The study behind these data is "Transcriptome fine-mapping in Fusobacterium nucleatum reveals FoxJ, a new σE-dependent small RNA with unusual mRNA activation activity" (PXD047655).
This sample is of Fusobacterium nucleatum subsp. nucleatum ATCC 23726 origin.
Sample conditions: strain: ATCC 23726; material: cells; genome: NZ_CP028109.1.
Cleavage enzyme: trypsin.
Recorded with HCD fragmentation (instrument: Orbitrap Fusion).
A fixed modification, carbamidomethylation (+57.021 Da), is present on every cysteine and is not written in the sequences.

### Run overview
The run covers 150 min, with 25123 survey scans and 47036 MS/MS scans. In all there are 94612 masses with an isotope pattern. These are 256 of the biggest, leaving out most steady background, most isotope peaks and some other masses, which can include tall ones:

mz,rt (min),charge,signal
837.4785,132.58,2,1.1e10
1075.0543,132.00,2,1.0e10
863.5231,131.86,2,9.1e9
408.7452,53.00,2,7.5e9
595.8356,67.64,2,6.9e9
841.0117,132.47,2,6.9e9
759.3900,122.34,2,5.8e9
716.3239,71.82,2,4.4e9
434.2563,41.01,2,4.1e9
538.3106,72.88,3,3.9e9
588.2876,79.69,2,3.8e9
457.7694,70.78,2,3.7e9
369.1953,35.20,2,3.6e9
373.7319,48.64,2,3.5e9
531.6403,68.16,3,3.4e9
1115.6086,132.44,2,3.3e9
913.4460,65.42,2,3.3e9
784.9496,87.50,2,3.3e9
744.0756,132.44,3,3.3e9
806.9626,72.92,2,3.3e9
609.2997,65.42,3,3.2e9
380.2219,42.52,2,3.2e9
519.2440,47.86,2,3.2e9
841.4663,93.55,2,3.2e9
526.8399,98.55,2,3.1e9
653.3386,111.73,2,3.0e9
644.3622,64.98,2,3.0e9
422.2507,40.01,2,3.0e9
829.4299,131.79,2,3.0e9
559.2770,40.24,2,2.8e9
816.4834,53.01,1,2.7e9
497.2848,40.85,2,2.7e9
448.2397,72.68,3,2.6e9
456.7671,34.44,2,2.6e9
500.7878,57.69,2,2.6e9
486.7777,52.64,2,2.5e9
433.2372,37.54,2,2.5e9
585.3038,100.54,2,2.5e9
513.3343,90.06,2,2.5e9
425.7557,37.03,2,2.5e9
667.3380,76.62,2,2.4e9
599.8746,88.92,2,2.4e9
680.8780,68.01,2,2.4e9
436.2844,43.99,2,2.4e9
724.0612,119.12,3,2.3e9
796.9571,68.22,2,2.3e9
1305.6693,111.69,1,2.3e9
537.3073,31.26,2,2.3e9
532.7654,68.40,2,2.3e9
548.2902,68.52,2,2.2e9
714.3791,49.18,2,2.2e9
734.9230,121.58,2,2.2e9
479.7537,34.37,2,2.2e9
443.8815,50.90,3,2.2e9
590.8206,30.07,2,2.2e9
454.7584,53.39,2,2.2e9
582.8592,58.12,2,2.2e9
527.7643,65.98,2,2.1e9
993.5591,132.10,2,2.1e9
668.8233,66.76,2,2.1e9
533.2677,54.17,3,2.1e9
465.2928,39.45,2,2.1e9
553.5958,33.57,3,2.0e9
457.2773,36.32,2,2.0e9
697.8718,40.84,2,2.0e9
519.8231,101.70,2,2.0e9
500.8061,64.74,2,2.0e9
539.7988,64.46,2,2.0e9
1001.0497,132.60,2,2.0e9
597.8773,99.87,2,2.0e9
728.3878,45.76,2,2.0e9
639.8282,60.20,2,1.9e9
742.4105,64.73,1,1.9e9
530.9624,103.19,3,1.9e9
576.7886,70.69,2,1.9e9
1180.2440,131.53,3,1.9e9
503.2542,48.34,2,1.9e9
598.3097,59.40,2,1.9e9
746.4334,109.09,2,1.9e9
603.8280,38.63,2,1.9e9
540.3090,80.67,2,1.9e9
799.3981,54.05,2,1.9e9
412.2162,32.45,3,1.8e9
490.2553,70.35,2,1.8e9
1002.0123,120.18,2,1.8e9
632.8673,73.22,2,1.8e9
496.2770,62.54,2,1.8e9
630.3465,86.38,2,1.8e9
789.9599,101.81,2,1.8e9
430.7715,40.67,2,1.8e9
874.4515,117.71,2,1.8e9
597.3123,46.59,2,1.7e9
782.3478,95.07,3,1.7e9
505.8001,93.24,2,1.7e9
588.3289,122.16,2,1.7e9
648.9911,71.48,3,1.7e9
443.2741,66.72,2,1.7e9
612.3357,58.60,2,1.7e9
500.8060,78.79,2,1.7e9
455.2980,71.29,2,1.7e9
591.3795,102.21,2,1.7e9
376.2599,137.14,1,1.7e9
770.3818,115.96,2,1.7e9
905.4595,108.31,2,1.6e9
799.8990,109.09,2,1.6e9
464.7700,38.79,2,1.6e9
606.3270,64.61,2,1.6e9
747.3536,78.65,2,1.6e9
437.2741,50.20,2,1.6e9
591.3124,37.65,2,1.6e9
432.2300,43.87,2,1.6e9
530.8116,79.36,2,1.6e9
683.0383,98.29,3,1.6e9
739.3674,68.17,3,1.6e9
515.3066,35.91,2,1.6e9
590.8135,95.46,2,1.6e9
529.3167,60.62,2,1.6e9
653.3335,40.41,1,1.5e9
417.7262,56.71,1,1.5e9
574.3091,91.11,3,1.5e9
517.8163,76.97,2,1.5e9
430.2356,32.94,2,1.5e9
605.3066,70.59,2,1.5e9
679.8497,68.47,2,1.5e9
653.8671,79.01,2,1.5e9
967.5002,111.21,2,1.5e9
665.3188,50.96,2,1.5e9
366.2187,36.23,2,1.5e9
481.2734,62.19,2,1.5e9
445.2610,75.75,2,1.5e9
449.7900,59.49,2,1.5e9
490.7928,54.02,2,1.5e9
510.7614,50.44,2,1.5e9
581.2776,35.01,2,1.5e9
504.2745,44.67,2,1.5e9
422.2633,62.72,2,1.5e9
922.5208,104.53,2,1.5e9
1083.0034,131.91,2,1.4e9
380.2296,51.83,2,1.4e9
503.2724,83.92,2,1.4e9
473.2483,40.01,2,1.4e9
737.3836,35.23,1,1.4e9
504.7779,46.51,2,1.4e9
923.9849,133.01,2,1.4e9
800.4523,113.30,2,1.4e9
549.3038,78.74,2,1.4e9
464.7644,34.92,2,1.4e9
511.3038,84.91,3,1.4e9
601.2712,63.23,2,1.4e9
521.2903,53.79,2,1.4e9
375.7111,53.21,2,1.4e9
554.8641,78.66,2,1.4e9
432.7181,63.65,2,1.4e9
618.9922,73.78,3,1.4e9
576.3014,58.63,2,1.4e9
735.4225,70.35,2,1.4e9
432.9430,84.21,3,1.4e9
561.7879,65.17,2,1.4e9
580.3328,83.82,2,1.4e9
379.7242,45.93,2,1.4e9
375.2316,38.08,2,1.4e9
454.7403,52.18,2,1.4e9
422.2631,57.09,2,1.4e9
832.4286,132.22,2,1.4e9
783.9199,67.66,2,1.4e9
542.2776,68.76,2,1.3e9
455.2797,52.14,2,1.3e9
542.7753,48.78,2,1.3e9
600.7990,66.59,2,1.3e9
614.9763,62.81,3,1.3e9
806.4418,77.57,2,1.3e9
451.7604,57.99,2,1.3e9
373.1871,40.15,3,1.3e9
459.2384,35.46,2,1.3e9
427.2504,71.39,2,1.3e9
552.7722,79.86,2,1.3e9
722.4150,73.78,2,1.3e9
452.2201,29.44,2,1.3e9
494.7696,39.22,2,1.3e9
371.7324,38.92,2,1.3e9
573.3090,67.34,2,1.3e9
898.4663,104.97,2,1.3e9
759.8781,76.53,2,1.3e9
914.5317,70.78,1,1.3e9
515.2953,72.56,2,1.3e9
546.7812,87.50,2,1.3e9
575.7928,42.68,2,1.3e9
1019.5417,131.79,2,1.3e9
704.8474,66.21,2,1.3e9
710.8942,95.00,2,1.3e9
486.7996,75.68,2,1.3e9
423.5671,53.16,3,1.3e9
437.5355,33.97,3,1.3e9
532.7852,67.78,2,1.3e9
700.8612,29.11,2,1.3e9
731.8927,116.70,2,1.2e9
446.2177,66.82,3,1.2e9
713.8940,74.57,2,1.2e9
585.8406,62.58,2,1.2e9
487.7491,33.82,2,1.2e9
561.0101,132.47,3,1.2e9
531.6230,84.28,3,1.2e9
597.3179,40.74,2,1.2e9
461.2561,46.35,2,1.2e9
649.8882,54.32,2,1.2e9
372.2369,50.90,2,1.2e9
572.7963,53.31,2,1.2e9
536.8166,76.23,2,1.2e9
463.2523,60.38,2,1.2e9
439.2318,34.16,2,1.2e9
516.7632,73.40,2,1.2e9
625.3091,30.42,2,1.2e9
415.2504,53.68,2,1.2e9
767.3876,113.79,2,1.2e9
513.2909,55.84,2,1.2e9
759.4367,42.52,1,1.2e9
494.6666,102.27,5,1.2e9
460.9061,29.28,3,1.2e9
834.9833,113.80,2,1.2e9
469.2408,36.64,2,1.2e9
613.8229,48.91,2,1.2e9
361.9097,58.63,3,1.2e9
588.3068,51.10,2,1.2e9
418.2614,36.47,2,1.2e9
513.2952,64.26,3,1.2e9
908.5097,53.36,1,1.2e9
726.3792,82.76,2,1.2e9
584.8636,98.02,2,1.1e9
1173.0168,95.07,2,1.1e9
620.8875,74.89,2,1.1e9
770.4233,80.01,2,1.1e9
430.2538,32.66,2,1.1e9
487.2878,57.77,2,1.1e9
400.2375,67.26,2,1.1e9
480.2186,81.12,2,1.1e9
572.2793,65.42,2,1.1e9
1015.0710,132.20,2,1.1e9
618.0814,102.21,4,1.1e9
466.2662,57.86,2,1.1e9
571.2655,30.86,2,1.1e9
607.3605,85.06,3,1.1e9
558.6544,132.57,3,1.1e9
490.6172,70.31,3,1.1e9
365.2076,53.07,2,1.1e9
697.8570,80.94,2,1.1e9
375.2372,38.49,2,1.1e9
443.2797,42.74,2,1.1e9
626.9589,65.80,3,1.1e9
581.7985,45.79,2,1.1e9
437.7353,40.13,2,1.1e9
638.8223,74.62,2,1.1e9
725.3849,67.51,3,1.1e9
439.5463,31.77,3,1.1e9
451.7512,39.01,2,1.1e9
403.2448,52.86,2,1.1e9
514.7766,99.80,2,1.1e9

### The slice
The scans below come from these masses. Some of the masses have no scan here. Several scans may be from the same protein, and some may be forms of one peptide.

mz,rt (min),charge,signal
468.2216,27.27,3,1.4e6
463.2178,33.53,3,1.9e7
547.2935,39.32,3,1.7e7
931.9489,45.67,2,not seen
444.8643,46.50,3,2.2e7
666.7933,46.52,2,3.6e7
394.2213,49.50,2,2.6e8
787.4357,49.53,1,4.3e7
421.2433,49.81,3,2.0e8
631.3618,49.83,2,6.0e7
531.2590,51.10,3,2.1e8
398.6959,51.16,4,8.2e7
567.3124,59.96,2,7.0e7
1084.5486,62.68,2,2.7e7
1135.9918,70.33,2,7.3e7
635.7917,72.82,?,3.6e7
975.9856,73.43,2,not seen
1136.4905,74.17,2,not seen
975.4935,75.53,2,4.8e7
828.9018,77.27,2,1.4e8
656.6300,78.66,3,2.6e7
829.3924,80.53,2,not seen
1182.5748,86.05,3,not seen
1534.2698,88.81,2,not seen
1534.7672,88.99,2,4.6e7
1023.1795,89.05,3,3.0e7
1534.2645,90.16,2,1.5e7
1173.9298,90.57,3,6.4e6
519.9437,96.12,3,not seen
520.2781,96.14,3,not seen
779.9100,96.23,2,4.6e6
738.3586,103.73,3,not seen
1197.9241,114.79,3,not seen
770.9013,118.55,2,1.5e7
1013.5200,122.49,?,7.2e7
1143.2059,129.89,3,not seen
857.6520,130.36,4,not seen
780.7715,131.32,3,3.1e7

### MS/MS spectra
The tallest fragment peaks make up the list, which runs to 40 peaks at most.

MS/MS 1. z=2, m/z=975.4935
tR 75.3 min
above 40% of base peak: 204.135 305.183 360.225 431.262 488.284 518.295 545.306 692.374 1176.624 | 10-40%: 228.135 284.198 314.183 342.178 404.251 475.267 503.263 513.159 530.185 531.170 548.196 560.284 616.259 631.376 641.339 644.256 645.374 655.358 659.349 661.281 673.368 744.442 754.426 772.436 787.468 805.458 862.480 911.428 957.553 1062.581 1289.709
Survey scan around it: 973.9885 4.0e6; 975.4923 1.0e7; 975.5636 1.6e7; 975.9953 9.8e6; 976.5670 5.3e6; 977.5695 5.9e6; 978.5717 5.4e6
Explained peaks: 204.135 (y2), 518.295 (y5), 1176.624 (y12), 305.183 (y3), 631.376 (y6), 1289.709 (y13), 661.281 (b7), 531.170 (b6-NH3), 1062.581 (y11), 548.196 (b6), 787.468 (y8), 228.135 (int(NI)), 644.256 (b7-NH3), 404.251 (y4), 530.185 (b6-H2O)
Possible identities: {"SSDSGNIINSSTGVINVTGK": "95%"}

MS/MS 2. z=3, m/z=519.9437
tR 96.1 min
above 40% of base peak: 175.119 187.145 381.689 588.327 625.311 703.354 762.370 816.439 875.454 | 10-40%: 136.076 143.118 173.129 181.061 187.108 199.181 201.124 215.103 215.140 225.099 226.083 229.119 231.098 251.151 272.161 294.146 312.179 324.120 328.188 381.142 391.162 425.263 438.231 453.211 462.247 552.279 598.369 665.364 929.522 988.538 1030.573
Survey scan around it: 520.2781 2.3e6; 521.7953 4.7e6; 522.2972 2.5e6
Explained peaks: 625.311 (y4), 762.370 (y5), 875.454 (y6), 381.689 (y5++), 175.119 (y1), 462.247 (y3), 552.279 (b5-H2O), 201.124 (int(ID-CO)), 453.211 (b4-H2O), 187.108 (int(DV-CO)), 215.103 (int(DV)), 988.538 (y7), 136.076 (imm(Y)), 328.188 (int(IDV)), 251.151 (int(LH)), 665.364 (b6-H2O), 438.231 (y6++), 225.099 (b2-H2O), 226.083 (b2-NH3), 229.119 (int(ID))
Possible identities: {"QNIDVILHYTWR": "99%"}

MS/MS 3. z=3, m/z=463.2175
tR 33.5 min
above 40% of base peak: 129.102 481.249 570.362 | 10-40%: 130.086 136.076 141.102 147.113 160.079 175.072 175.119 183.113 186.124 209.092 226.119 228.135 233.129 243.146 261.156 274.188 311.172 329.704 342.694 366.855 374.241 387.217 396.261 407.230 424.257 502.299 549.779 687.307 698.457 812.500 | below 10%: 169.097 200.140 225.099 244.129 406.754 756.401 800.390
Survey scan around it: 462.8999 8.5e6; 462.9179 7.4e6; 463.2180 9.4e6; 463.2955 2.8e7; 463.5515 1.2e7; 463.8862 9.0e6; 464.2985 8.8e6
Explained peaks: 481.249 (y8++), 274.188 (y2), 329.704 (y5++), 387.217 (y6++), 366.855 (y9+++), 175.119 (y1), 175.072 (a2), 549.779 (y9++), 502.299 (y4), 756.401 (y6-NH3)
Possible identities: {"DSSHGMN[+0.9840]RVEVR": "99%"}

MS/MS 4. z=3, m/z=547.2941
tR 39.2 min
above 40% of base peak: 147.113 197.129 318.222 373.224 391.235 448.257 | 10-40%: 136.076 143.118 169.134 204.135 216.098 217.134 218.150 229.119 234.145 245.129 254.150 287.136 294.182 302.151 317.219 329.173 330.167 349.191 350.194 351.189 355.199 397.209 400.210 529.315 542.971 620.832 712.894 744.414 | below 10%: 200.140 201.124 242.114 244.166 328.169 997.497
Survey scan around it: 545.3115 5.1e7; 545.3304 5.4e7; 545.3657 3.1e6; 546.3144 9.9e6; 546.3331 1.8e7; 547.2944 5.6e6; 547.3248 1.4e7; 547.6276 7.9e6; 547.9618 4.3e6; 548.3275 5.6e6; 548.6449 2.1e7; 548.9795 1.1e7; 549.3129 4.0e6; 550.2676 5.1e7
Explained peaks: 147.113 (y1), 216.098 (b2), 234.145 (y2), 620.832 (y13++), 397.209 (y3), 136.076 (imm(Y)), 712.894 (y15++), 287.136 (b3), 997.497 (y11)
Possible identities: {"TNAITK[+14.0157]AGTGGTGVYSK": "40%"}

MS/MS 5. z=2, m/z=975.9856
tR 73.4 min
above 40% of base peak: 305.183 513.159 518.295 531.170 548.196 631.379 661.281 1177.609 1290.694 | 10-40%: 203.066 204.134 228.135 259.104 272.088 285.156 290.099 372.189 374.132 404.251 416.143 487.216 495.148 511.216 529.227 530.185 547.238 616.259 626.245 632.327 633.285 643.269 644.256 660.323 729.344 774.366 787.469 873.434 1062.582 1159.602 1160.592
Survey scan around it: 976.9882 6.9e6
Compared with scan 1, the neutral mass is about 0.98 Da heavier. The peaks in common include scan 1's b7, y2, y3, y4, y5, y6, y8 and y11. Moved by the same mass: scan 1's y12 to 1177.609, y13 to 1290.694.
Explained peaks: 1177.609 (y12), 518.295 (y5), 305.183 (y3), 1290.694 (y13), 631.379 (y6), 661.281 (b7), 531.170 (b6-NH3), 548.196 (b6), 644.256 (b7-NH3), 204.134 (y2), 1062.582 (y11), 530.185 (b6-H2O), 259.104 (int(SGN)), 404.251 (y4), 372.189 (int(SGNI)), 228.135 (int(NI)), 374.132 (int(DSGN)), 787.469 (y8), 272.088 (b3-H2O), 290.099 (b3), 203.066 (int(SD)), 643.269 (b7-H2O), 633.285 (a7), 1160.592 (y12-NH3), 774.366 (b8), 285.156 (int(GNI)), 416.143 (b5-H2O), 1159.602 (y12-H2O)
Possible identities: {"SSDSGNIIN[+0.9840]SSTGVINVTGK": "98%"}

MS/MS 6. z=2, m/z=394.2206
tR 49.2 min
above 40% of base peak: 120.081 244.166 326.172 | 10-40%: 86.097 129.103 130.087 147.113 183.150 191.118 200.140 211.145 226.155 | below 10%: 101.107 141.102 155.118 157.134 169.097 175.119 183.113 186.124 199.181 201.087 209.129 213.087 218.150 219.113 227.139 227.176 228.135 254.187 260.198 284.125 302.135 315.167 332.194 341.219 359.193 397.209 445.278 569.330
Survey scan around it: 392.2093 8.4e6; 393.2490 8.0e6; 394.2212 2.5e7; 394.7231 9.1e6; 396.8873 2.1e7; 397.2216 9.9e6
Explained peaks: 120.081 (imm(F)), 244.166 (y2), 326.172 (int(PID)), 183.150 (int(PI-CO)), 191.118 (a2), 147.113 (y1), 86.097 (imm(L/I)), 129.103 (y1-H2O), 226.155 (y2-H2O), 211.145 (int(PI)), 130.087 (y1-NH3), 141.102 (int(AP-CO)), 397.209 (int(APID)), 569.330 (y5), 219.113 (b2), 359.193 (y3), 101.107 (imm(K)), 213.087 (int(DP)), 227.139 (y2-NH3), 169.097 (int(AP))
Possible identities: {"FAPIDPK": "95%"}

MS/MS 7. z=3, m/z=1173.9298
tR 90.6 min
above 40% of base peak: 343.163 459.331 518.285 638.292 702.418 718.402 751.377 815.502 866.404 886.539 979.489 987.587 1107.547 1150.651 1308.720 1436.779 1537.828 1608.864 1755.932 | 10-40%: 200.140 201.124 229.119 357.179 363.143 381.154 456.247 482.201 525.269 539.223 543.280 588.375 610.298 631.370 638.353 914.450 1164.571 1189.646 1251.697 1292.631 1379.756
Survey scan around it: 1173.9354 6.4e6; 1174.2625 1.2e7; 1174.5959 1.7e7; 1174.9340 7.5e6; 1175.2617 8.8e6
Explained peaks: 1308.720 (y12), 1436.779 (y14), 638.292 (b6), 702.418 (y6), 866.404 (b8), 1537.828 (y15), 987.587 (y9), 1107.547 (b10), 1608.864 (y16), 1150.651 (y10), 751.377 (b7), 979.489 (b9), 459.331 (y4), 886.539 (y8), 1755.932 (y17), 815.502 (y7), 1379.756 (y13), 381.154 (b3), 229.119 (int(ID)), 482.201 (b4), 1251.697 (y11), 1292.631 (b12), 1164.571 (b11), 363.143 (b3-H2O), 201.124 (int(ID-CO)), 539.223 (b5), 200.140 (int(GK[+14.0157])), 610.298 (a6), 588.375 (y5), 357.179 (int(DLQ))
Possible identities: {"NEHTGVIDLQGQNSTGIFATGAGTYTAINEGK[+14.0157]IK": "80%", "NEHTGVIDLQGQNSTGIFATGAGTYTAINEGKIK[+14.0157]": "5%"}

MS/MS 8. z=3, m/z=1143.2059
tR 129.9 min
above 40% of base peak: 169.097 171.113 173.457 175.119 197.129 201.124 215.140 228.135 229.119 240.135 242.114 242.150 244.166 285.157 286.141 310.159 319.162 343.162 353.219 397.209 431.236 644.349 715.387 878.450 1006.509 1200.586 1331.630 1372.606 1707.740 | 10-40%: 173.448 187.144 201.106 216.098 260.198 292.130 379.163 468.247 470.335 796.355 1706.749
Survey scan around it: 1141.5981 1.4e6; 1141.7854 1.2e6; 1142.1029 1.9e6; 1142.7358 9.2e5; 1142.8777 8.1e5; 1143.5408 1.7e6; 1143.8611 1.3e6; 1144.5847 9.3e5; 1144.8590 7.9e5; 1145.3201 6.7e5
Explained peaks: 1200.586 (y10), 878.450 (y7), 1006.509 (y8), 285.157 (b3), 228.135 (b2), 715.387 (y6), 1331.630 (y11), 431.236 (y3), 644.349 (y5), 175.119 (y1), 1707.740 (y14 M+1), 796.355 (y13++), 1706.749 (y14)
Possible identities: {"LNGIGNNESVLFYQATDEMMGHQYANVQQR": "90%"}

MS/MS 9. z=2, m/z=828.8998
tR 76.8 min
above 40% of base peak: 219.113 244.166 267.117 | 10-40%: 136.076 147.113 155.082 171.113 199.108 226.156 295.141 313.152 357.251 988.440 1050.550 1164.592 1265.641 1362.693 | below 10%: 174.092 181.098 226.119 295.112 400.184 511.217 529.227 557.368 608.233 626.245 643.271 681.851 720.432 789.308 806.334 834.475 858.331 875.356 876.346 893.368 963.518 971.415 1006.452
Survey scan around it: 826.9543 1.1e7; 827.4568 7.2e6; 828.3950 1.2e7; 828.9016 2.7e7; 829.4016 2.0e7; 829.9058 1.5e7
Explained peaks: 244.166 (y2), 267.117 (a2), 171.113 (int(PT-CO)), 136.076 (imm(Y)), 147.113 (y1), 226.156 (y2-H2O), 357.251 (y3), 1164.592 (y10), 199.108 (int(PT)), 1265.641 (y11), 1050.550 (y9), 295.141 (int(PTN-H2O)), 1362.693 (y12), 313.152 (int(PTN)), 834.475 (y7), 557.368 (y5), 643.271 (int(PTNSEN)), 529.227 (int(PTNSE)), 963.518 (y8), 400.184 (int(PTNS)), 181.098 (int(PT-H2O)), 681.851 (y12++), 720.432 (y6), 295.112 (b2)
Possible identities: {"YMPTNSENYSLLPK": "99%"}

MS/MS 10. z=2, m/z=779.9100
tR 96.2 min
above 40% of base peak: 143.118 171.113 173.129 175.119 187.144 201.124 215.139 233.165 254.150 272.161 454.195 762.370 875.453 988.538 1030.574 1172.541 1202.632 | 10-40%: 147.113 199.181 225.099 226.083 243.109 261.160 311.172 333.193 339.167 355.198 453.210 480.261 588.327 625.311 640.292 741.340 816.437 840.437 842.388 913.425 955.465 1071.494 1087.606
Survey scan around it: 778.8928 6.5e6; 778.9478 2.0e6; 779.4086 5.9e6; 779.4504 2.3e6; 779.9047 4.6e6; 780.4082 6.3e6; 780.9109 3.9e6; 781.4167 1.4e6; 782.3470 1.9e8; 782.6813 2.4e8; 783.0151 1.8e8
Explained peaks: 875.453 (y6), 762.370 (y5), 988.538 (y7), 1202.632 (y9), 175.119 (y1), 454.195 (b4-NH3), 243.109 (b2), 625.311 (y4), 225.099 (b2-H2O), 1087.606 (y8), 453.210 (b4-H2O), 339.167 (b3-NH3), 226.083 (b2-NH3)
Possible identities: {"QNIDVILHYTWR picked at isotope +1": "99%"}

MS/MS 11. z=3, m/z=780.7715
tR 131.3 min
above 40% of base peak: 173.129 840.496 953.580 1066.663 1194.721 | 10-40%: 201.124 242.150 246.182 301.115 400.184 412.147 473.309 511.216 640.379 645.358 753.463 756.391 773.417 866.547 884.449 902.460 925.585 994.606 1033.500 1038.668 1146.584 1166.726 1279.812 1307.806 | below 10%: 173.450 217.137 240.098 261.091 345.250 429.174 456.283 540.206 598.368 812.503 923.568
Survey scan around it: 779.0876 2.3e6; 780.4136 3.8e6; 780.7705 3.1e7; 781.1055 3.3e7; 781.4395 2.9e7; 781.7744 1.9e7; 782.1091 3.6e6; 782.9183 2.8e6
Explained peaks: 953.580 (b9), 1066.663 (b10), 840.496 (b8), 1194.721 (b11), 173.129 (y3++), 1033.500 (y9), 902.460 (y8), 1038.668 (a10), 645.358 (y6), 201.124 (b2), 1146.584 (y10), 773.417 (y7), 246.182 (y2), 301.115 (int(QGD)), 1279.812 (a12), 1166.726 (a11), 756.391 (y7-NH3), 473.309 (y4), 242.150 (int(IQ)), 925.585 (a9), 1307.806 (b12), 884.449 (y8-H2O), 400.184 (int(GDQV)), 345.250 (y3), 598.368 (b6), 456.283 (y4-NH3), 429.174 (int(QGDQ)), 812.503 (a8), 261.091 (int(ME))
Possible identities: {"SLAGLRLELIQLMEQGDQVVK": "95%"}

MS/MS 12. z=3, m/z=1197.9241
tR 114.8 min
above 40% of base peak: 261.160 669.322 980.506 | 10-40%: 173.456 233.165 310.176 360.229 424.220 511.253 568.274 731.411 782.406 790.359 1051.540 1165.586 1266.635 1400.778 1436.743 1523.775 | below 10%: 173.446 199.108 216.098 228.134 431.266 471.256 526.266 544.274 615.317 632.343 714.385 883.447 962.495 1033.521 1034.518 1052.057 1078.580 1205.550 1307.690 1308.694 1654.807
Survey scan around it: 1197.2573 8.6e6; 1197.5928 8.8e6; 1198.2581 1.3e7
Explained peaks: 980.506 (y9), 669.322 (y6), 261.160 (b2), 1051.540 (y10), 568.274 (y5), 1165.586 (y11), 233.165 (a2), 360.229 (b3), 731.411 (b7), 310.176 (y2), 782.406 (y7), 424.220 (y3), 511.253 (y4), 228.134 (int(NL)), 962.495 (y9-H2O), 714.385 (b7-NH3), 632.343 (b6), 1034.518 (y10-NH3), 883.447 (y8), 1033.521 (b10), 615.317 (b6-NH3), 199.108 (int(PT)), 431.266 (b4)
Possible identities: {"LFVASNVGMNLSDTSATSLM[+15.9949]SGINNAPTITGSNYK": "80%", "LFVASNVGM[+15.9949]NLSDTSATSLMSGINNAPTITGSNYK": "5%"}

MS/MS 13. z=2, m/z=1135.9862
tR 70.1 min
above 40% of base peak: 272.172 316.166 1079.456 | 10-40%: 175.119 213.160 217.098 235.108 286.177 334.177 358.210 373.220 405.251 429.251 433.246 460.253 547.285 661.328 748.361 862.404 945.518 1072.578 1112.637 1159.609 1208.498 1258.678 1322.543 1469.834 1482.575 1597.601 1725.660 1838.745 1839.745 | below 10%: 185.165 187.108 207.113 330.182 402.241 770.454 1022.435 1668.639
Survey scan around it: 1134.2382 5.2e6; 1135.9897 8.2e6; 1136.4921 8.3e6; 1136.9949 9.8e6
Explained peaks: 316.166 (b3-H2O), 1079.456 (y10), 272.172 (y2), 334.177 (b3), 1725.660 (y16), 1482.575 (y13), 235.108 (b2), 217.098 (b2-H2O), 748.361 (y7), 405.251 (a4), 547.285 (y5), 1597.601 (y14), 286.177 (int(SVV)), 862.404 (y8), 175.119 (y1), 1208.498 (y11), 1322.543 (y12), 433.246 (b4), 460.253 (y4), 1839.745 (y17 M+1), 661.328 (y6), 373.220 (y3), 213.160 (int(VL)), 1838.745 (y17), 1668.639 (y15), 185.165 (int(VL-CO)), 207.113 (a2), 1022.435 (y9), 187.108 (int(SV))
Possible identities: {"FSVVLGADCNEGCNSNSSTPR": "90%"}

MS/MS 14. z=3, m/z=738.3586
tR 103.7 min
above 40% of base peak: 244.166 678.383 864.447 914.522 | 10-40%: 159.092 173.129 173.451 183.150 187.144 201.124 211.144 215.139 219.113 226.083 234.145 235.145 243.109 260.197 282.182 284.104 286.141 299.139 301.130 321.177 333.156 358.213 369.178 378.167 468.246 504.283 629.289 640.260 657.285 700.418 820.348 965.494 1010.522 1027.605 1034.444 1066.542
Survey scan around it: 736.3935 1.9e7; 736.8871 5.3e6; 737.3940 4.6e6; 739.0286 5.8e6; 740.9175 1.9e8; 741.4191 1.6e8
Explained peaks: 678.383 (y6), 864.447 (y8), 1066.542 (y10), 468.246 (y4), 965.494 (y9), 243.109 (b2), 321.177 (y3), 657.285 (b6), 187.144 (int(IT-CO)), 378.167 (int(YVD)), 211.144 (int(PL)), 215.139 (int(IT)), 183.150 (int(PL-CO)), 234.145 (y2), 629.289 (a6), 226.083 (b2-NH3), 820.348 (b7), 640.260 (b6-NH3), 1034.444 (b9), 286.141 (int(DGI)), 358.213 (int(PLF))
Possible identities: {"NQEDGIYVDITTGEPLFSSK": "99%"}

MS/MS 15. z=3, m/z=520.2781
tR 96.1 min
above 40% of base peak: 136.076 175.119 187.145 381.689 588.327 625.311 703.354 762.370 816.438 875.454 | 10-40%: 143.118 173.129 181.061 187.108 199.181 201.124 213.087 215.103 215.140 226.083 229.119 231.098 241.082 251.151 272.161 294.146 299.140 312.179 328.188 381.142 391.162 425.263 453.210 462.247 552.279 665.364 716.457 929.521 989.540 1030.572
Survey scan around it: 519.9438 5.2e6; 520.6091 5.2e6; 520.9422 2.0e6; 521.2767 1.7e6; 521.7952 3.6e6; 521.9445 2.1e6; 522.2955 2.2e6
Explained peaks: 625.311 (y4), 136.076 (imm(Y)), 762.370 (y5), 175.119 (y1), 381.689 (y5++), 875.454 (y6), 462.247 (y3), 453.210 (b4-H2O), 552.279 (b5-H2O), 328.188 (int(IDV)), 665.364 (b6-H2O), 226.083 (b2-NH3)
Possible identities: {"QNIDVILHYTWR picked at isotope +1": "90%"}

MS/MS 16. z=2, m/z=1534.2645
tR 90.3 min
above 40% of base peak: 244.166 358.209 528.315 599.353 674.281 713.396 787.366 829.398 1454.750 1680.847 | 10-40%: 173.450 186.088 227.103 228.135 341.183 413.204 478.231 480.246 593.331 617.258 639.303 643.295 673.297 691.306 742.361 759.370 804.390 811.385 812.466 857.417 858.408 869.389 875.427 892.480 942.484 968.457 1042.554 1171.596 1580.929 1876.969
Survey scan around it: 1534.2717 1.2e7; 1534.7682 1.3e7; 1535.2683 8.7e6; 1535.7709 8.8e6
Explained peaks: 1680.847 (y16), 1454.750 (y14), 713.396 (y7), 244.166 (y2), 358.209 (y3), 674.281 (b7-NH3), 599.353 (y6), 528.315 (y5), 787.366 (b8-NH3), 812.466 (y8), 1876.969 (y18), 804.390 (b8), 341.183 (y3-NH3), 186.088 (b2), 227.103 (int(PE)), 1171.596 (y11), 413.204 (int(EPSV)), 1042.554 (y10), 691.306 (b7), 858.408 (b9-NH3), 857.417 (b9-H2O), 643.295 (int(PSVETE)), 617.258 (b6-NH3), 875.427 (b9), 639.303 (int(PEPSVE)), 228.135 (int(NL)), 673.297 (b7-H2O)
Possible identities: {"ANLN[+0.9840]GYGIASTQPVPEPSVETEVNAGINPK": "90%"}

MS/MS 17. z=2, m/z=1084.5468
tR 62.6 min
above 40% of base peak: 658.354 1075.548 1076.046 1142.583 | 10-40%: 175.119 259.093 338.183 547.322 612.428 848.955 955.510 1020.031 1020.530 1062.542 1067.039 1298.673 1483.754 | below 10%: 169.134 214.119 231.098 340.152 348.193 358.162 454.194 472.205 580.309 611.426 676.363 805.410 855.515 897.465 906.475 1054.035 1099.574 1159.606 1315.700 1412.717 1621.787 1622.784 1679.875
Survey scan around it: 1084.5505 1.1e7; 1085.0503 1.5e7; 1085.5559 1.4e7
Explained peaks: 1076.046 (prec-NH3++), 658.354 (y12++), 1075.548 (prec-H2O++), 1142.583 (y10-NH3), 175.119 (y1), 955.510 (y18++), 547.322 (y5), 848.955 (y16++), 1020.530 (y19++ M+1), 259.093 (b2), 1483.754 (y14-NH3), 1020.031 (y19++), 1298.673 (y12-NH3), 676.363 (y6), 1412.717 (y13-NH3), 472.205 (b4), 805.410 (y7), 1622.784 (b15 M+1), 1159.606 (y10), 1679.875 (y16-NH3), 358.162 (b3), 214.119 (int(VN)), 897.465 (y17-NH3++), 1621.787 (b15), 580.309 (y10++), 454.194 (b4-H2O), 340.152 (b3-H2O), 1315.700 (y12), 231.098 (a2)
Possible identities: {"EEVNPVANGVPTREEIATSR": "99%"}

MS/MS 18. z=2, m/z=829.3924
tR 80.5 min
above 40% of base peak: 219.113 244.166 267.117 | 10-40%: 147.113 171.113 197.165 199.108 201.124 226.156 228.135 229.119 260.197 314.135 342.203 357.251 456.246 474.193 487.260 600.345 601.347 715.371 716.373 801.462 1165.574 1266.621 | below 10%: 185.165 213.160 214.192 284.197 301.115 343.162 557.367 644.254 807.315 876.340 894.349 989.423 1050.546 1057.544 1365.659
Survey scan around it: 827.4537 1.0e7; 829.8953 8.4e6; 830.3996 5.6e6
Compared with scan 9, the neutral mass is about 0.99 Da heavier. The peaks in common include that scan's y1, y2, y3, y5 and y9. Moved by the same mass: scan 9's y10 to 1165.574, y11 to 1266.621.
Explained peaks: 244.166 (y2), 267.117 (a2), 147.113 (y1), 226.156 (y2-H2O), 1165.574 (y10), 314.135 (int(PTN[+0.9840])), 1266.621 (y11), 357.251 (y3), 644.254 (int(PTN[+0.9840]SEN)), 1050.546 (y9), 557.367 (y5)
Possible identities: {"YMPTN[+0.9840]SENYSLLPK": "95%"}

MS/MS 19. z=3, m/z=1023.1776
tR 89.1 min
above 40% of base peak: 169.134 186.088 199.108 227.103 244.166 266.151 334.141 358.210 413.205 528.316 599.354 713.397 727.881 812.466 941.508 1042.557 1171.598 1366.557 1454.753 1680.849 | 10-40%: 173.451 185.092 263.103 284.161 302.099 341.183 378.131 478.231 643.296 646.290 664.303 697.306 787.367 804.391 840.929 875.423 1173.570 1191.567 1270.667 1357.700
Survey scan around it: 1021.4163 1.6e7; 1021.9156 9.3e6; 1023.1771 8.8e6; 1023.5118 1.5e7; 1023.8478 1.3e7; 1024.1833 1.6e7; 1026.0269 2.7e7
The same neutral mass as scan 16, at another charge. Recurring here: that scan's y5, y6, y7, y8, y10, y11, y14 and y16.
Explained peaks: 227.103 (int(PE)), 1454.753 (y14), 1171.598 (y11), 1042.557 (y10), 1680.849 (y16), 727.881 (y14++), 713.397 (y7), 244.166 (y2), 358.210 (y3), 812.466 (y8), 186.088 (b2), 199.108 (int(PE-CO)), 528.316 (y5), 413.205 (int(EPSV)), 941.508 (y9), 599.354 (y6), 266.151 (int(PSV-H2O)), 787.367 (b8-NH3), 185.092 (int(PS)), 341.183 (y3-NH3), 804.391 (b8), 1270.667 (y12), 1357.700 (y13), 1191.567 (b12), 284.161 (int(PSV)), 875.423 (b9), 840.929 (y16++), 643.296 (int(PSVETE))
Possible identities: {"ANLN[+0.9840]GYGIASTQPVPEPSVETEVNAGINPK": "90%"}

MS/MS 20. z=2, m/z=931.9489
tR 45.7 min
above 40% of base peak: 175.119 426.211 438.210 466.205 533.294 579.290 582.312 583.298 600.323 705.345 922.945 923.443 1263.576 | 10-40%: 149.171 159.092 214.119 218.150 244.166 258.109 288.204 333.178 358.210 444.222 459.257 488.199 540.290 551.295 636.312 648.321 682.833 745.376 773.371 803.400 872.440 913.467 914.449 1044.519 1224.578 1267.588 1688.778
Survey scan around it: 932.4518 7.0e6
Explained peaks: 600.323 (y5), 175.119 (y1), 923.443 (prec-NH3++), 1263.576 (b12), 582.312 (y5-H2O), 466.205 (b5), 438.210 (a5), 426.211 (int(DGPR)), 583.298 (y5-NH3), 579.290 (b6), 922.945 (prec-H2O++), 773.371 (b8), 551.295 (a6), 872.440 (b9), 1267.588 (y11-NH3), 1688.778 (b16), 803.400 (y14++), 745.376 (a8), 636.312 (b7), 258.109 (b3)
Possible identities: {"AGEAHLGHVFEDGPRDR": "99%"}

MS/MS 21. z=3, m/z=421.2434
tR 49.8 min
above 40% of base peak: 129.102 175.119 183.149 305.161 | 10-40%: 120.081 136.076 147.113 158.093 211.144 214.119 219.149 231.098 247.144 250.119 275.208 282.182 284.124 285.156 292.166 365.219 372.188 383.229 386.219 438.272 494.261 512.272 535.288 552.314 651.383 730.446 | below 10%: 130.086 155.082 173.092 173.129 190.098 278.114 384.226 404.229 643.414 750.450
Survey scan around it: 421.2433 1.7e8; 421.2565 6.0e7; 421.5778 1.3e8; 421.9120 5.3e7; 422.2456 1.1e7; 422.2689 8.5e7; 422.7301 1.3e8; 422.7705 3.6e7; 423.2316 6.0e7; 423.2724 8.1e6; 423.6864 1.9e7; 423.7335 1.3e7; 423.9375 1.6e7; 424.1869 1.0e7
Explained peaks: 129.102 (y1-H2O), 183.149 (a2), 211.144 (b2), 282.182 (b3), 250.119 (int(NY-CO)), 552.314 (y4), 275.208 (y2), 512.272 (b5), 214.119 (int(VN)), 365.219 (b4-H2O), 292.166 (int(YK)), 438.272 (y3), 136.076 (imm(Y)), 147.113 (y1), 651.383 (y5), 494.261 (b5-H2O), 383.229 (b4), 231.098 (int(TE)), 535.288 (y4-NH3), 130.086 (y1-NH3), 155.082 (int(AT-H2O)), 750.450 (y6), 278.114 (int(NY)), 173.092 (int(AT))
Possible identities: {"PIATEVVNYKK": "99%"}

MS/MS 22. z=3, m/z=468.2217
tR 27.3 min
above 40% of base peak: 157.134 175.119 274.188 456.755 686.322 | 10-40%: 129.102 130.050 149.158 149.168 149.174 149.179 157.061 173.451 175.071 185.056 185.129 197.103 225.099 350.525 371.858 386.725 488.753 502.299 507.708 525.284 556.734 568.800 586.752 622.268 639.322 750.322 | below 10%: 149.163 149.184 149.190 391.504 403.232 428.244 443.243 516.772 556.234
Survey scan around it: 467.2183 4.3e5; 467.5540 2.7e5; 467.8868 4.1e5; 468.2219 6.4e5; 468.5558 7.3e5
Against scan 3, the neutral mass is about 15.01 Da heavier. Recurring here: that scan's y1, y2 and y4. Shifted by that mass, divided by the ion's charge: that scan's y8++ to 488.753, y9+++ to 371.858.
Explained peaks: 456.755 (y8-CH4SO++), 274.188 (y2), 175.119 (y1), 175.071 (a2), 488.753 (y8++), 371.858 (y9+++), 185.056 (b2-H2O), 502.299 (y4), 386.725 (y6++), 556.234 (b10-H2O++), 403.232 (y3)
Possible identities: {"DSSHGM[+15.9949]NRVEVR": "99%"}

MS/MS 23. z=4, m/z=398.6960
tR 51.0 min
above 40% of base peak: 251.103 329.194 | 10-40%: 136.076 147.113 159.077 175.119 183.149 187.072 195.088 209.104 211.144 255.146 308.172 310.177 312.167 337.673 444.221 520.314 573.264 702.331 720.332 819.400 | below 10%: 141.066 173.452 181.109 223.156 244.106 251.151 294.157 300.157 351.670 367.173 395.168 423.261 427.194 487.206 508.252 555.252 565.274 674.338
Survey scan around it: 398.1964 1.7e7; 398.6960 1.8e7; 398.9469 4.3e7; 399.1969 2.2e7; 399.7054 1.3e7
Explained peaks: 329.194 (y3), 720.332 (y6), 175.119 (y1), 573.264 (y5), 444.221 (y4), 209.104 (int(AH)), 187.072 (int(GE)), 255.146 (y2-NH3), 159.077 (int(GE-CO)), 819.400 (y7), 312.167 (y3-NH3), 308.172 (int(HLG)), 195.088 (int(GH)), 251.151 (int(HL)), 223.156 (int(HL-CO)), 294.157 (int(GHV)), 395.168 (int(GEAH)), 427.194 (y4-NH3), 555.252 (y5-H2O), 181.109 (int(AH-CO))
Possible identities: {"AGEAHLGHVFEDGPR": "90%"}

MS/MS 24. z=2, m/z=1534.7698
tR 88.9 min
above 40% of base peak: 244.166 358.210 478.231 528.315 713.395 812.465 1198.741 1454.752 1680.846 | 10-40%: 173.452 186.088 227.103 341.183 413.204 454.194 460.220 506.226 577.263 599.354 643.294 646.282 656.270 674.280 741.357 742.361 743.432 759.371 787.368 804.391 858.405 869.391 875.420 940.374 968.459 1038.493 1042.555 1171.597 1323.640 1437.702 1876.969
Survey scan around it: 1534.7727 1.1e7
Explained peaks: 1680.846 (y16), 1454.752 (y14), 713.395 (y7), 244.166 (y2), 358.210 (y3), 528.315 (y5), 812.465 (y8), 599.354 (y6), 804.391 (b8), 1876.969 (y18), 674.280 (b7-NH3), 787.368 (b8-NH3), 1042.555 (y10), 341.183 (y3-NH3), 227.103 (int(PE)), 643.294 (int(PSVETE)), 1171.597 (y11), 186.088 (b2), 454.194 (b5-NH3), 858.405 (b9-NH3), 413.204 (int(EPSV)), 875.420 (b9)
Possible identities: {"ANLN[+0.9840]GYGIASTQPVPEPSVETEVNAGINPK picked at isotope +1": "80%", "AN[+0.9840]LNGYGIASTQPVPEPSVETEVNAGINPK picked at isotope +1": "10%"}

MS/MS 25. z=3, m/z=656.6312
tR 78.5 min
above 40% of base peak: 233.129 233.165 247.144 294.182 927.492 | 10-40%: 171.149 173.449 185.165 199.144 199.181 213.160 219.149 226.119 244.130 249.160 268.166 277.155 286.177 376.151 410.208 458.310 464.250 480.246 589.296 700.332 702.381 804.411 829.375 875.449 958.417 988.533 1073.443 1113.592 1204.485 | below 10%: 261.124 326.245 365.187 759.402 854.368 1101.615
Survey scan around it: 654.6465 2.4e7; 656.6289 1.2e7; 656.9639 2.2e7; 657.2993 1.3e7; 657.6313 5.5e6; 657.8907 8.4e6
Explained peaks: 233.165 (a2), 294.182 (y2), 1204.485 (y10), 700.332 (y6), 1073.443 (y9), 480.246 (y4), 376.151 (int(PYD)), 277.155 (y2-NH3), 958.417 (y8), 829.375 (y7), 854.368 (y14++)
Possible identities: {"FIPYDKMDEEGYGEFK": "99%"}
Probably mixed in: VVSVPAGEDLLGR (2+), giving 199.144 (b2), 286.177 (b3), 458.310 (y4), 702.381 (y6), 759.402 (y7), 927.492 (y9), 1113.592 (y11)

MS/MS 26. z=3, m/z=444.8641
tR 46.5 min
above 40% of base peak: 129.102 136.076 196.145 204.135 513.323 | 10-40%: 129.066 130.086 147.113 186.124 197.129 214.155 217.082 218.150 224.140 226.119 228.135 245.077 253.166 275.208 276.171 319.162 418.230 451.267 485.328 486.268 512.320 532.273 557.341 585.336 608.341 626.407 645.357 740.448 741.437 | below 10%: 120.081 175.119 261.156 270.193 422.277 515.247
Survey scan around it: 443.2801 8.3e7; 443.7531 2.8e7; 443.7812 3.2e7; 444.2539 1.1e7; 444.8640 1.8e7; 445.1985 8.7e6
Explained peaks: 129.102 (y1-H2O), 136.076 (imm(Y)), 147.113 (y1), 130.086 (y1-NH3), 608.341 (y5), 275.208 (y2), 422.277 (y3), 120.081 (imm(F))
Possible identities: {"MDEEGYGEFKK": "90%"}

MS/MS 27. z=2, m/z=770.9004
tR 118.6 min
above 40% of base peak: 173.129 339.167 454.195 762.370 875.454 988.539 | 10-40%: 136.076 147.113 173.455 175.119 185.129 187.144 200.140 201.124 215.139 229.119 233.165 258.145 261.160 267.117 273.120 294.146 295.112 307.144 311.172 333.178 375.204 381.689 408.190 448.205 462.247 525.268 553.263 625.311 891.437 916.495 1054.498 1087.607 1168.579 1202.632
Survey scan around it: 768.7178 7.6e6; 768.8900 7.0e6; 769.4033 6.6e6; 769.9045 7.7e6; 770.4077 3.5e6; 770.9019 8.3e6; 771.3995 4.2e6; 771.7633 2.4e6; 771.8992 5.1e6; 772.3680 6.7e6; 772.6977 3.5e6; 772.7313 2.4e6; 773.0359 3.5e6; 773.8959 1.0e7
Compared with scan 2, the neutral mass is about 17.02 Da lighter. Recurring here: scan 2's y1, y3, y4, y5, y6 and y7.
Explained peaks: 454.195 (b4), 875.454 (y6), 762.370 (y5), 988.539 (y7), 339.167 (b3), 625.311 (y4), 916.495 (b8), 311.172 (a3), 201.124 (int(ID-CO)), 553.263 (b5), 175.119 (y1), 1202.632 (y9), 462.247 (y3), 229.119 (int(ID)), 1087.607 (y8), 525.268 (a5), 136.076 (imm(Y))
Possible identities: {"[-17.0265]-QNIDVILHYTWR": "99%"}

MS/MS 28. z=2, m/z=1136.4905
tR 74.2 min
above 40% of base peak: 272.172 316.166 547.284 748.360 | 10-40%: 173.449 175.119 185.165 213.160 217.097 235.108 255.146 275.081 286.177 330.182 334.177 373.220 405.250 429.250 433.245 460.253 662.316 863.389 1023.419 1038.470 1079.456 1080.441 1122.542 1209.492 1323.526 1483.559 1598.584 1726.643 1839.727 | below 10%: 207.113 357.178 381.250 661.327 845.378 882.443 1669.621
Against scan 13, this peptide measures about 1.01 Da heavier. Shared peaks include scan 13's b4, y1, y2, y3, y4, y5, y6 and y7. Moved by the same mass: scan 13's y10 to 1080.441, y11 to 1209.492, y12 to 1323.526, y13 to 1483.559, y14 to 1598.584.
Explained peaks: 316.166 (b3-H2O), 748.360 (y7), 547.284 (y5), 272.172 (y2), 334.177 (b3), 1080.441 (y10), 1726.643 (y16), 235.108 (b2), 863.389 (y8), 405.250 (a4), 217.097 (b2-H2O), 286.177 (int(SVV)), 175.119 (y1), 1598.584 (y14), 1483.559 (y13), 433.245 (b4), 1323.526 (y12), 1839.727 (y17), 1209.492 (y11), 255.146 (y2-NH3), 185.165 (int(VL-CO)), 213.160 (int(VL)), 373.220 (y3), 275.081 (int(CN)), 460.253 (y4), 1023.419 (y9), 207.113 (a2), 661.327 (y6), 845.378 (y8-H2O), 357.178 (int(LGAD)), 1669.621 (y15)
Possible identities: {"FSVVLGADCNEGCN[+0.9840]SNSSTPR": "95%"}

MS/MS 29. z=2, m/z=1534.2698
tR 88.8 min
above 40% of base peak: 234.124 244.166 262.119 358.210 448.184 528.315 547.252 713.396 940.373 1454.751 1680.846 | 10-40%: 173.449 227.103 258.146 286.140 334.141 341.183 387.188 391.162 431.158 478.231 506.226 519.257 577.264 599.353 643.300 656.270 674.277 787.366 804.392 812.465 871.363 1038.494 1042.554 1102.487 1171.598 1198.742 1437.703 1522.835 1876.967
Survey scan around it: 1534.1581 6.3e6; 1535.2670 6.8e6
The same precursor as scan 16, but 2 min earlier. The peaks in common include scan 16's y6, y7, y8, y10, y11, y14, y16 and y18.
Explained peaks: 1680.846 (y16), 1454.751 (y14), 713.396 (y7), 358.210 (y3), 244.166 (y2), 528.315 (y5), 1876.967 (y18), 599.353 (y6), 787.366 (b8-NH3), 341.183 (y3-NH3), 674.277 (b7-NH3), 1171.598 (y11), 1042.554 (y10), 286.140 (int(LN[+0.9840]G)), 227.103 (int(PE)), 812.465 (y8), 804.392 (b8)
Possible identities: {"ANLN[+0.9840]GYGIASTQPVPEPSVETEVNAGINPK": "65%", "AN[+0.9840]LNGYGIASTQPVPEPSVETEVNAGINPK": "15%"}

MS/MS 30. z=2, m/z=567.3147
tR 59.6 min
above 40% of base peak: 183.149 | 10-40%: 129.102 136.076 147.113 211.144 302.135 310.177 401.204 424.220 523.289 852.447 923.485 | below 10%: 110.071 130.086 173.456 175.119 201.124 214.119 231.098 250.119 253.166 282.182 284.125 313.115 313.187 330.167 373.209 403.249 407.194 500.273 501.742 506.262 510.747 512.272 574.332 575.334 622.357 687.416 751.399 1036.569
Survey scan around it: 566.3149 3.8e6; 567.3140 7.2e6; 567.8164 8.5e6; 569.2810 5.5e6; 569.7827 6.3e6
Against scan 21, the neutral mass is about 128.09 Da lighter. Recurring here: scan 21's b2, b3, b5 and y1. Shifted by that mass: that scan's y3 to 310.177 (y2 here), y4 to 424.220 (y3 here), y5 to 523.289 (y4 here), y6 to 622.357 (y5 here).
Explained peaks: 183.149 (a2), 424.220 (y3), 211.144 (b2), 923.485 (y8), 401.204 (int(ATEV)), 523.289 (y4), 129.102 (y1-H2O), 310.177 (y2), 136.076 (imm(Y)), 147.113 (y1), 852.447 (y7), 302.135 (int(ATE)), 407.194 (y3-NH3), 284.125 (int(ATE-H2O)), 282.182 (b3), 622.357 (y5), 231.098 (int(TE)), 130.086 (y1-NH3), 330.167 (int(TEV)), 751.399 (y6), 1036.569 (y9), 214.119 (int(VN)), 506.262 (y4-NH3), 313.187 (int(VVN)), 512.272 (b5)
Possible identities: {"PIATEVVNYK": "99%"}

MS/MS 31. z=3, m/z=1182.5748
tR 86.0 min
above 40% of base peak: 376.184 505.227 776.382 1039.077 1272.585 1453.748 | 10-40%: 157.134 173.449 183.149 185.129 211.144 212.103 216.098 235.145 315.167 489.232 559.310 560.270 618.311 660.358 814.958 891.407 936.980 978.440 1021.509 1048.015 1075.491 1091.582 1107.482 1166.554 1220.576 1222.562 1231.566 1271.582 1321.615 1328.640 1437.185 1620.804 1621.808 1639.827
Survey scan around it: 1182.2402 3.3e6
Explained peaks: 776.382 (y8), 376.184 (y4), 505.227 (y5), 1272.585 (y24-NH3++), 891.407 (y9), 978.440 (y10), 185.129 (b2), 212.103 (int(PN)), 1321.615 (y13), 216.098 (int(TN)), 157.134 (a2), 618.311 (y6), 315.167 (int(TNV)), 1437.185 (y27++), 1220.576 (y12), 1107.482 (y11)
Possible identities: {"LASSTNVNTPNIGM[+15.9949]YTDKSTITLESDGTIEGGDK": "90%"}

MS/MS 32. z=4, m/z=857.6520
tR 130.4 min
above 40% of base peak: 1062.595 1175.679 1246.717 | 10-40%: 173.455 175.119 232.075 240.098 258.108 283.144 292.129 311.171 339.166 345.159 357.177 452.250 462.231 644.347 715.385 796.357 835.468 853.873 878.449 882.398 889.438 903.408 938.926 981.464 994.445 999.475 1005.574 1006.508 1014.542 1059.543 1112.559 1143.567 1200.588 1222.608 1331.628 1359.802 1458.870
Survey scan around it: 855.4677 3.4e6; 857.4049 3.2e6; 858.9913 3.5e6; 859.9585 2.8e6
The same neutral mass as scan 8, in a different charge state and at about the same time. Recurring here: scan 8's y1, y5, y6, y7, y8, y10, y11 and y13++.
Explained peaks: 878.449 (y7), 1006.508 (y8), 1200.588 (y10), 715.385 (y6), 1143.567 (y9), 1331.628 (y11), 644.347 (y5), 175.119 (y1), 882.398 (b9-NH3), 853.873 (y14++), 981.464 (b10-NH3), 796.357 (y13++)
Possible identities: {"LNGIGNNESVLFYQATDEMMGHQYANVQQR": "90%"}

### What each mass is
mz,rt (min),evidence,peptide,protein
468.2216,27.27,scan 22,DSSHGM[+15.9949]NRVEVR,msrB
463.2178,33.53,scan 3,DSSHGMN[+0.9840]RVEVR,msrB
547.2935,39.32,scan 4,TNAITK[+14.0157]AGTGGTGVYSK (only a guess),"a variant or close relative of Autotransporter domain-containing protein (A0ABM6TPN3), if the peptide is right"
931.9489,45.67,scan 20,AGEAHLGHVFEDGPRDR,msrB
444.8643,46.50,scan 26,MDEEGYGEFKK,msrB
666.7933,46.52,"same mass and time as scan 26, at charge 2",MDEEGYGEFKK,msrB
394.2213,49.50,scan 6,FAPIDPK,Autotransporter domain-containing protein (A0ABM6TPN3)
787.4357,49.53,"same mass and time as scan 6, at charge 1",FAPIDPK,Autotransporter domain-containing protein (A0ABM6TPN3)
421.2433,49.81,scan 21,PIATEVVNYKK,msrB
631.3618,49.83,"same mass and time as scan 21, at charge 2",PIATEVVNYKK,msrB
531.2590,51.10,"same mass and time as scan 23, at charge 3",AGEAHLGHVFEDGPR,msrB
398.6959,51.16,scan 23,AGEAHLGHVFEDGPR,msrB
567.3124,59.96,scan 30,PIATEVVNYK,msrB
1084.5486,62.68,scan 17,EEVNPVANGVPTREEIATSR,Autotransporter domain-containing protein (A0ABM6TPN3)
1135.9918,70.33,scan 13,FSVVLGADCNEGCNSNSSTPR,Autotransporter domain-containing protein (A0ABM6TPN3)
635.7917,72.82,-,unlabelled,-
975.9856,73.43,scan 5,SSDSGNIIN[+0.9840]SSTGVINVTGK,a variant or close relative of Autotransporter domain-containing protein (A0ABM6TPN3)
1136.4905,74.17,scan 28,FSVVLGADCNEGCN[+0.9840]SNSSTPR,Autotransporter domain-containing protein (A0ABM6TPN3)
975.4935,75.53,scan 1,SSDSGNIINSSTGVINVTGK,a variant or close relative of Autotransporter domain-containing protein (A0ABM6TPN3)
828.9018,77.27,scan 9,YMPTNSENYSLLPK,Autotransporter domain-containing protein (A0ABM6TPN3)
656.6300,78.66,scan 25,FIPYDKMDEEGYGEFK,msrB
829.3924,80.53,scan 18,YMPTN[+0.9840]SENYSLLPK,Autotransporter domain-containing protein (A0ABM6TPN3)
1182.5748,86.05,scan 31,LASSTNVNTPNIGM[+15.9949]YTDKSTITLESDGTIEGGDK,a variant or close relative of Autotransporter domain-containing protein (A0ABM6TPN3)
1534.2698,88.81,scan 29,ANLN[+0.9840]GYGIASTQPVPEPSVETEVNAGINPK (uncertain),"Autotransporter domain-containing protein (A0ABM6TPN3), if the peptide is right"
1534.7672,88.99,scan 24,ANLN[+0.9840]GYGIASTQPVPEPSVETEVNAGINPK picked at isotope +1 (uncertain),Autotransporter domain-containing protein (A0ABM6TPN3)
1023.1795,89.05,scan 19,ANLN[+0.9840]GYGIASTQPVPEPSVETEVNAGINPK,Autotransporter domain-containing protein (A0ABM6TPN3)
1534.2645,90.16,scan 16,ANLN[+0.9840]GYGIASTQPVPEPSVETEVNAGINPK,Autotransporter domain-containing protein (A0ABM6TPN3)
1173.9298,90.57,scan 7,NEHTGVIDLQGQNSTGIFATGAGTYTAINEGK[+14.0157]IK (site uncertain),a variant or close relative of Autotransporter domain-containing protein (A0ABM6TPN3)
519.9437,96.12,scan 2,QNIDVILHYTWR,Autotransporter domain-containing protein (A0ABM6TPN3)
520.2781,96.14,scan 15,QNIDVILHYTWR picked at isotope +1,Autotransporter domain-containing protein (A0ABM6TPN3)
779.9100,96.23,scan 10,QNIDVILHYTWR picked at isotope +1,Autotransporter domain-containing protein (A0ABM6TPN3)
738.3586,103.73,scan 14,NQEDGIYVDITTGEPLFSSK,msrB
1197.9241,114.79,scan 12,LFVASNVGMNLSDTSATSLM[+15.9949]SGINNAPTITGSNYK (site uncertain),a variant or close relative of Autotransporter domain-containing protein (A0ABM6TPN3)
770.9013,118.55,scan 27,[-17.0265]-QNIDVILHYTWR,Autotransporter domain-containing protein (A0ABM6TPN3)
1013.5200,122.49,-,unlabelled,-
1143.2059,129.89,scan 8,LNGIGNNESVLFYQATDEMMGHQYANVQQR,a variant or close relative of Autotransporter domain-containing protein (A0ABM6TPN3)
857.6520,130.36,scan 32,LNGIGNNESVLFYQATDEMMGHQYANVQQR,a variant or close relative of Autotransporter domain-containing protein (A0ABM6TPN3)
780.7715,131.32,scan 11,SLAGLRLELIQLMEQGDQVVK,Autotransporter domain-containing protein (A0ABM6TPN3)

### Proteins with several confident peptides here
- Scans 1, 2, 5, 6, 7, 8, 9, 10, 11, 12, 13, 15, 16, 17, 18, 19, 24, 27, 28, 31 and 32: 12 peptides of Autotransporter domain-containing protein (C7Y58_04335, A0ABM6TPN3) or of its close relatives. Scans 4 and 29 may belong here too.
- Scans 3, 14, 20, 21, 22, 23, 25, 26 and 30: 8 peptides of Multifunctional fusion protein (msrB, D5RDT2). These scans cover residues 386-405, 420-442, 445-461 and 475-491 of its 494 residues.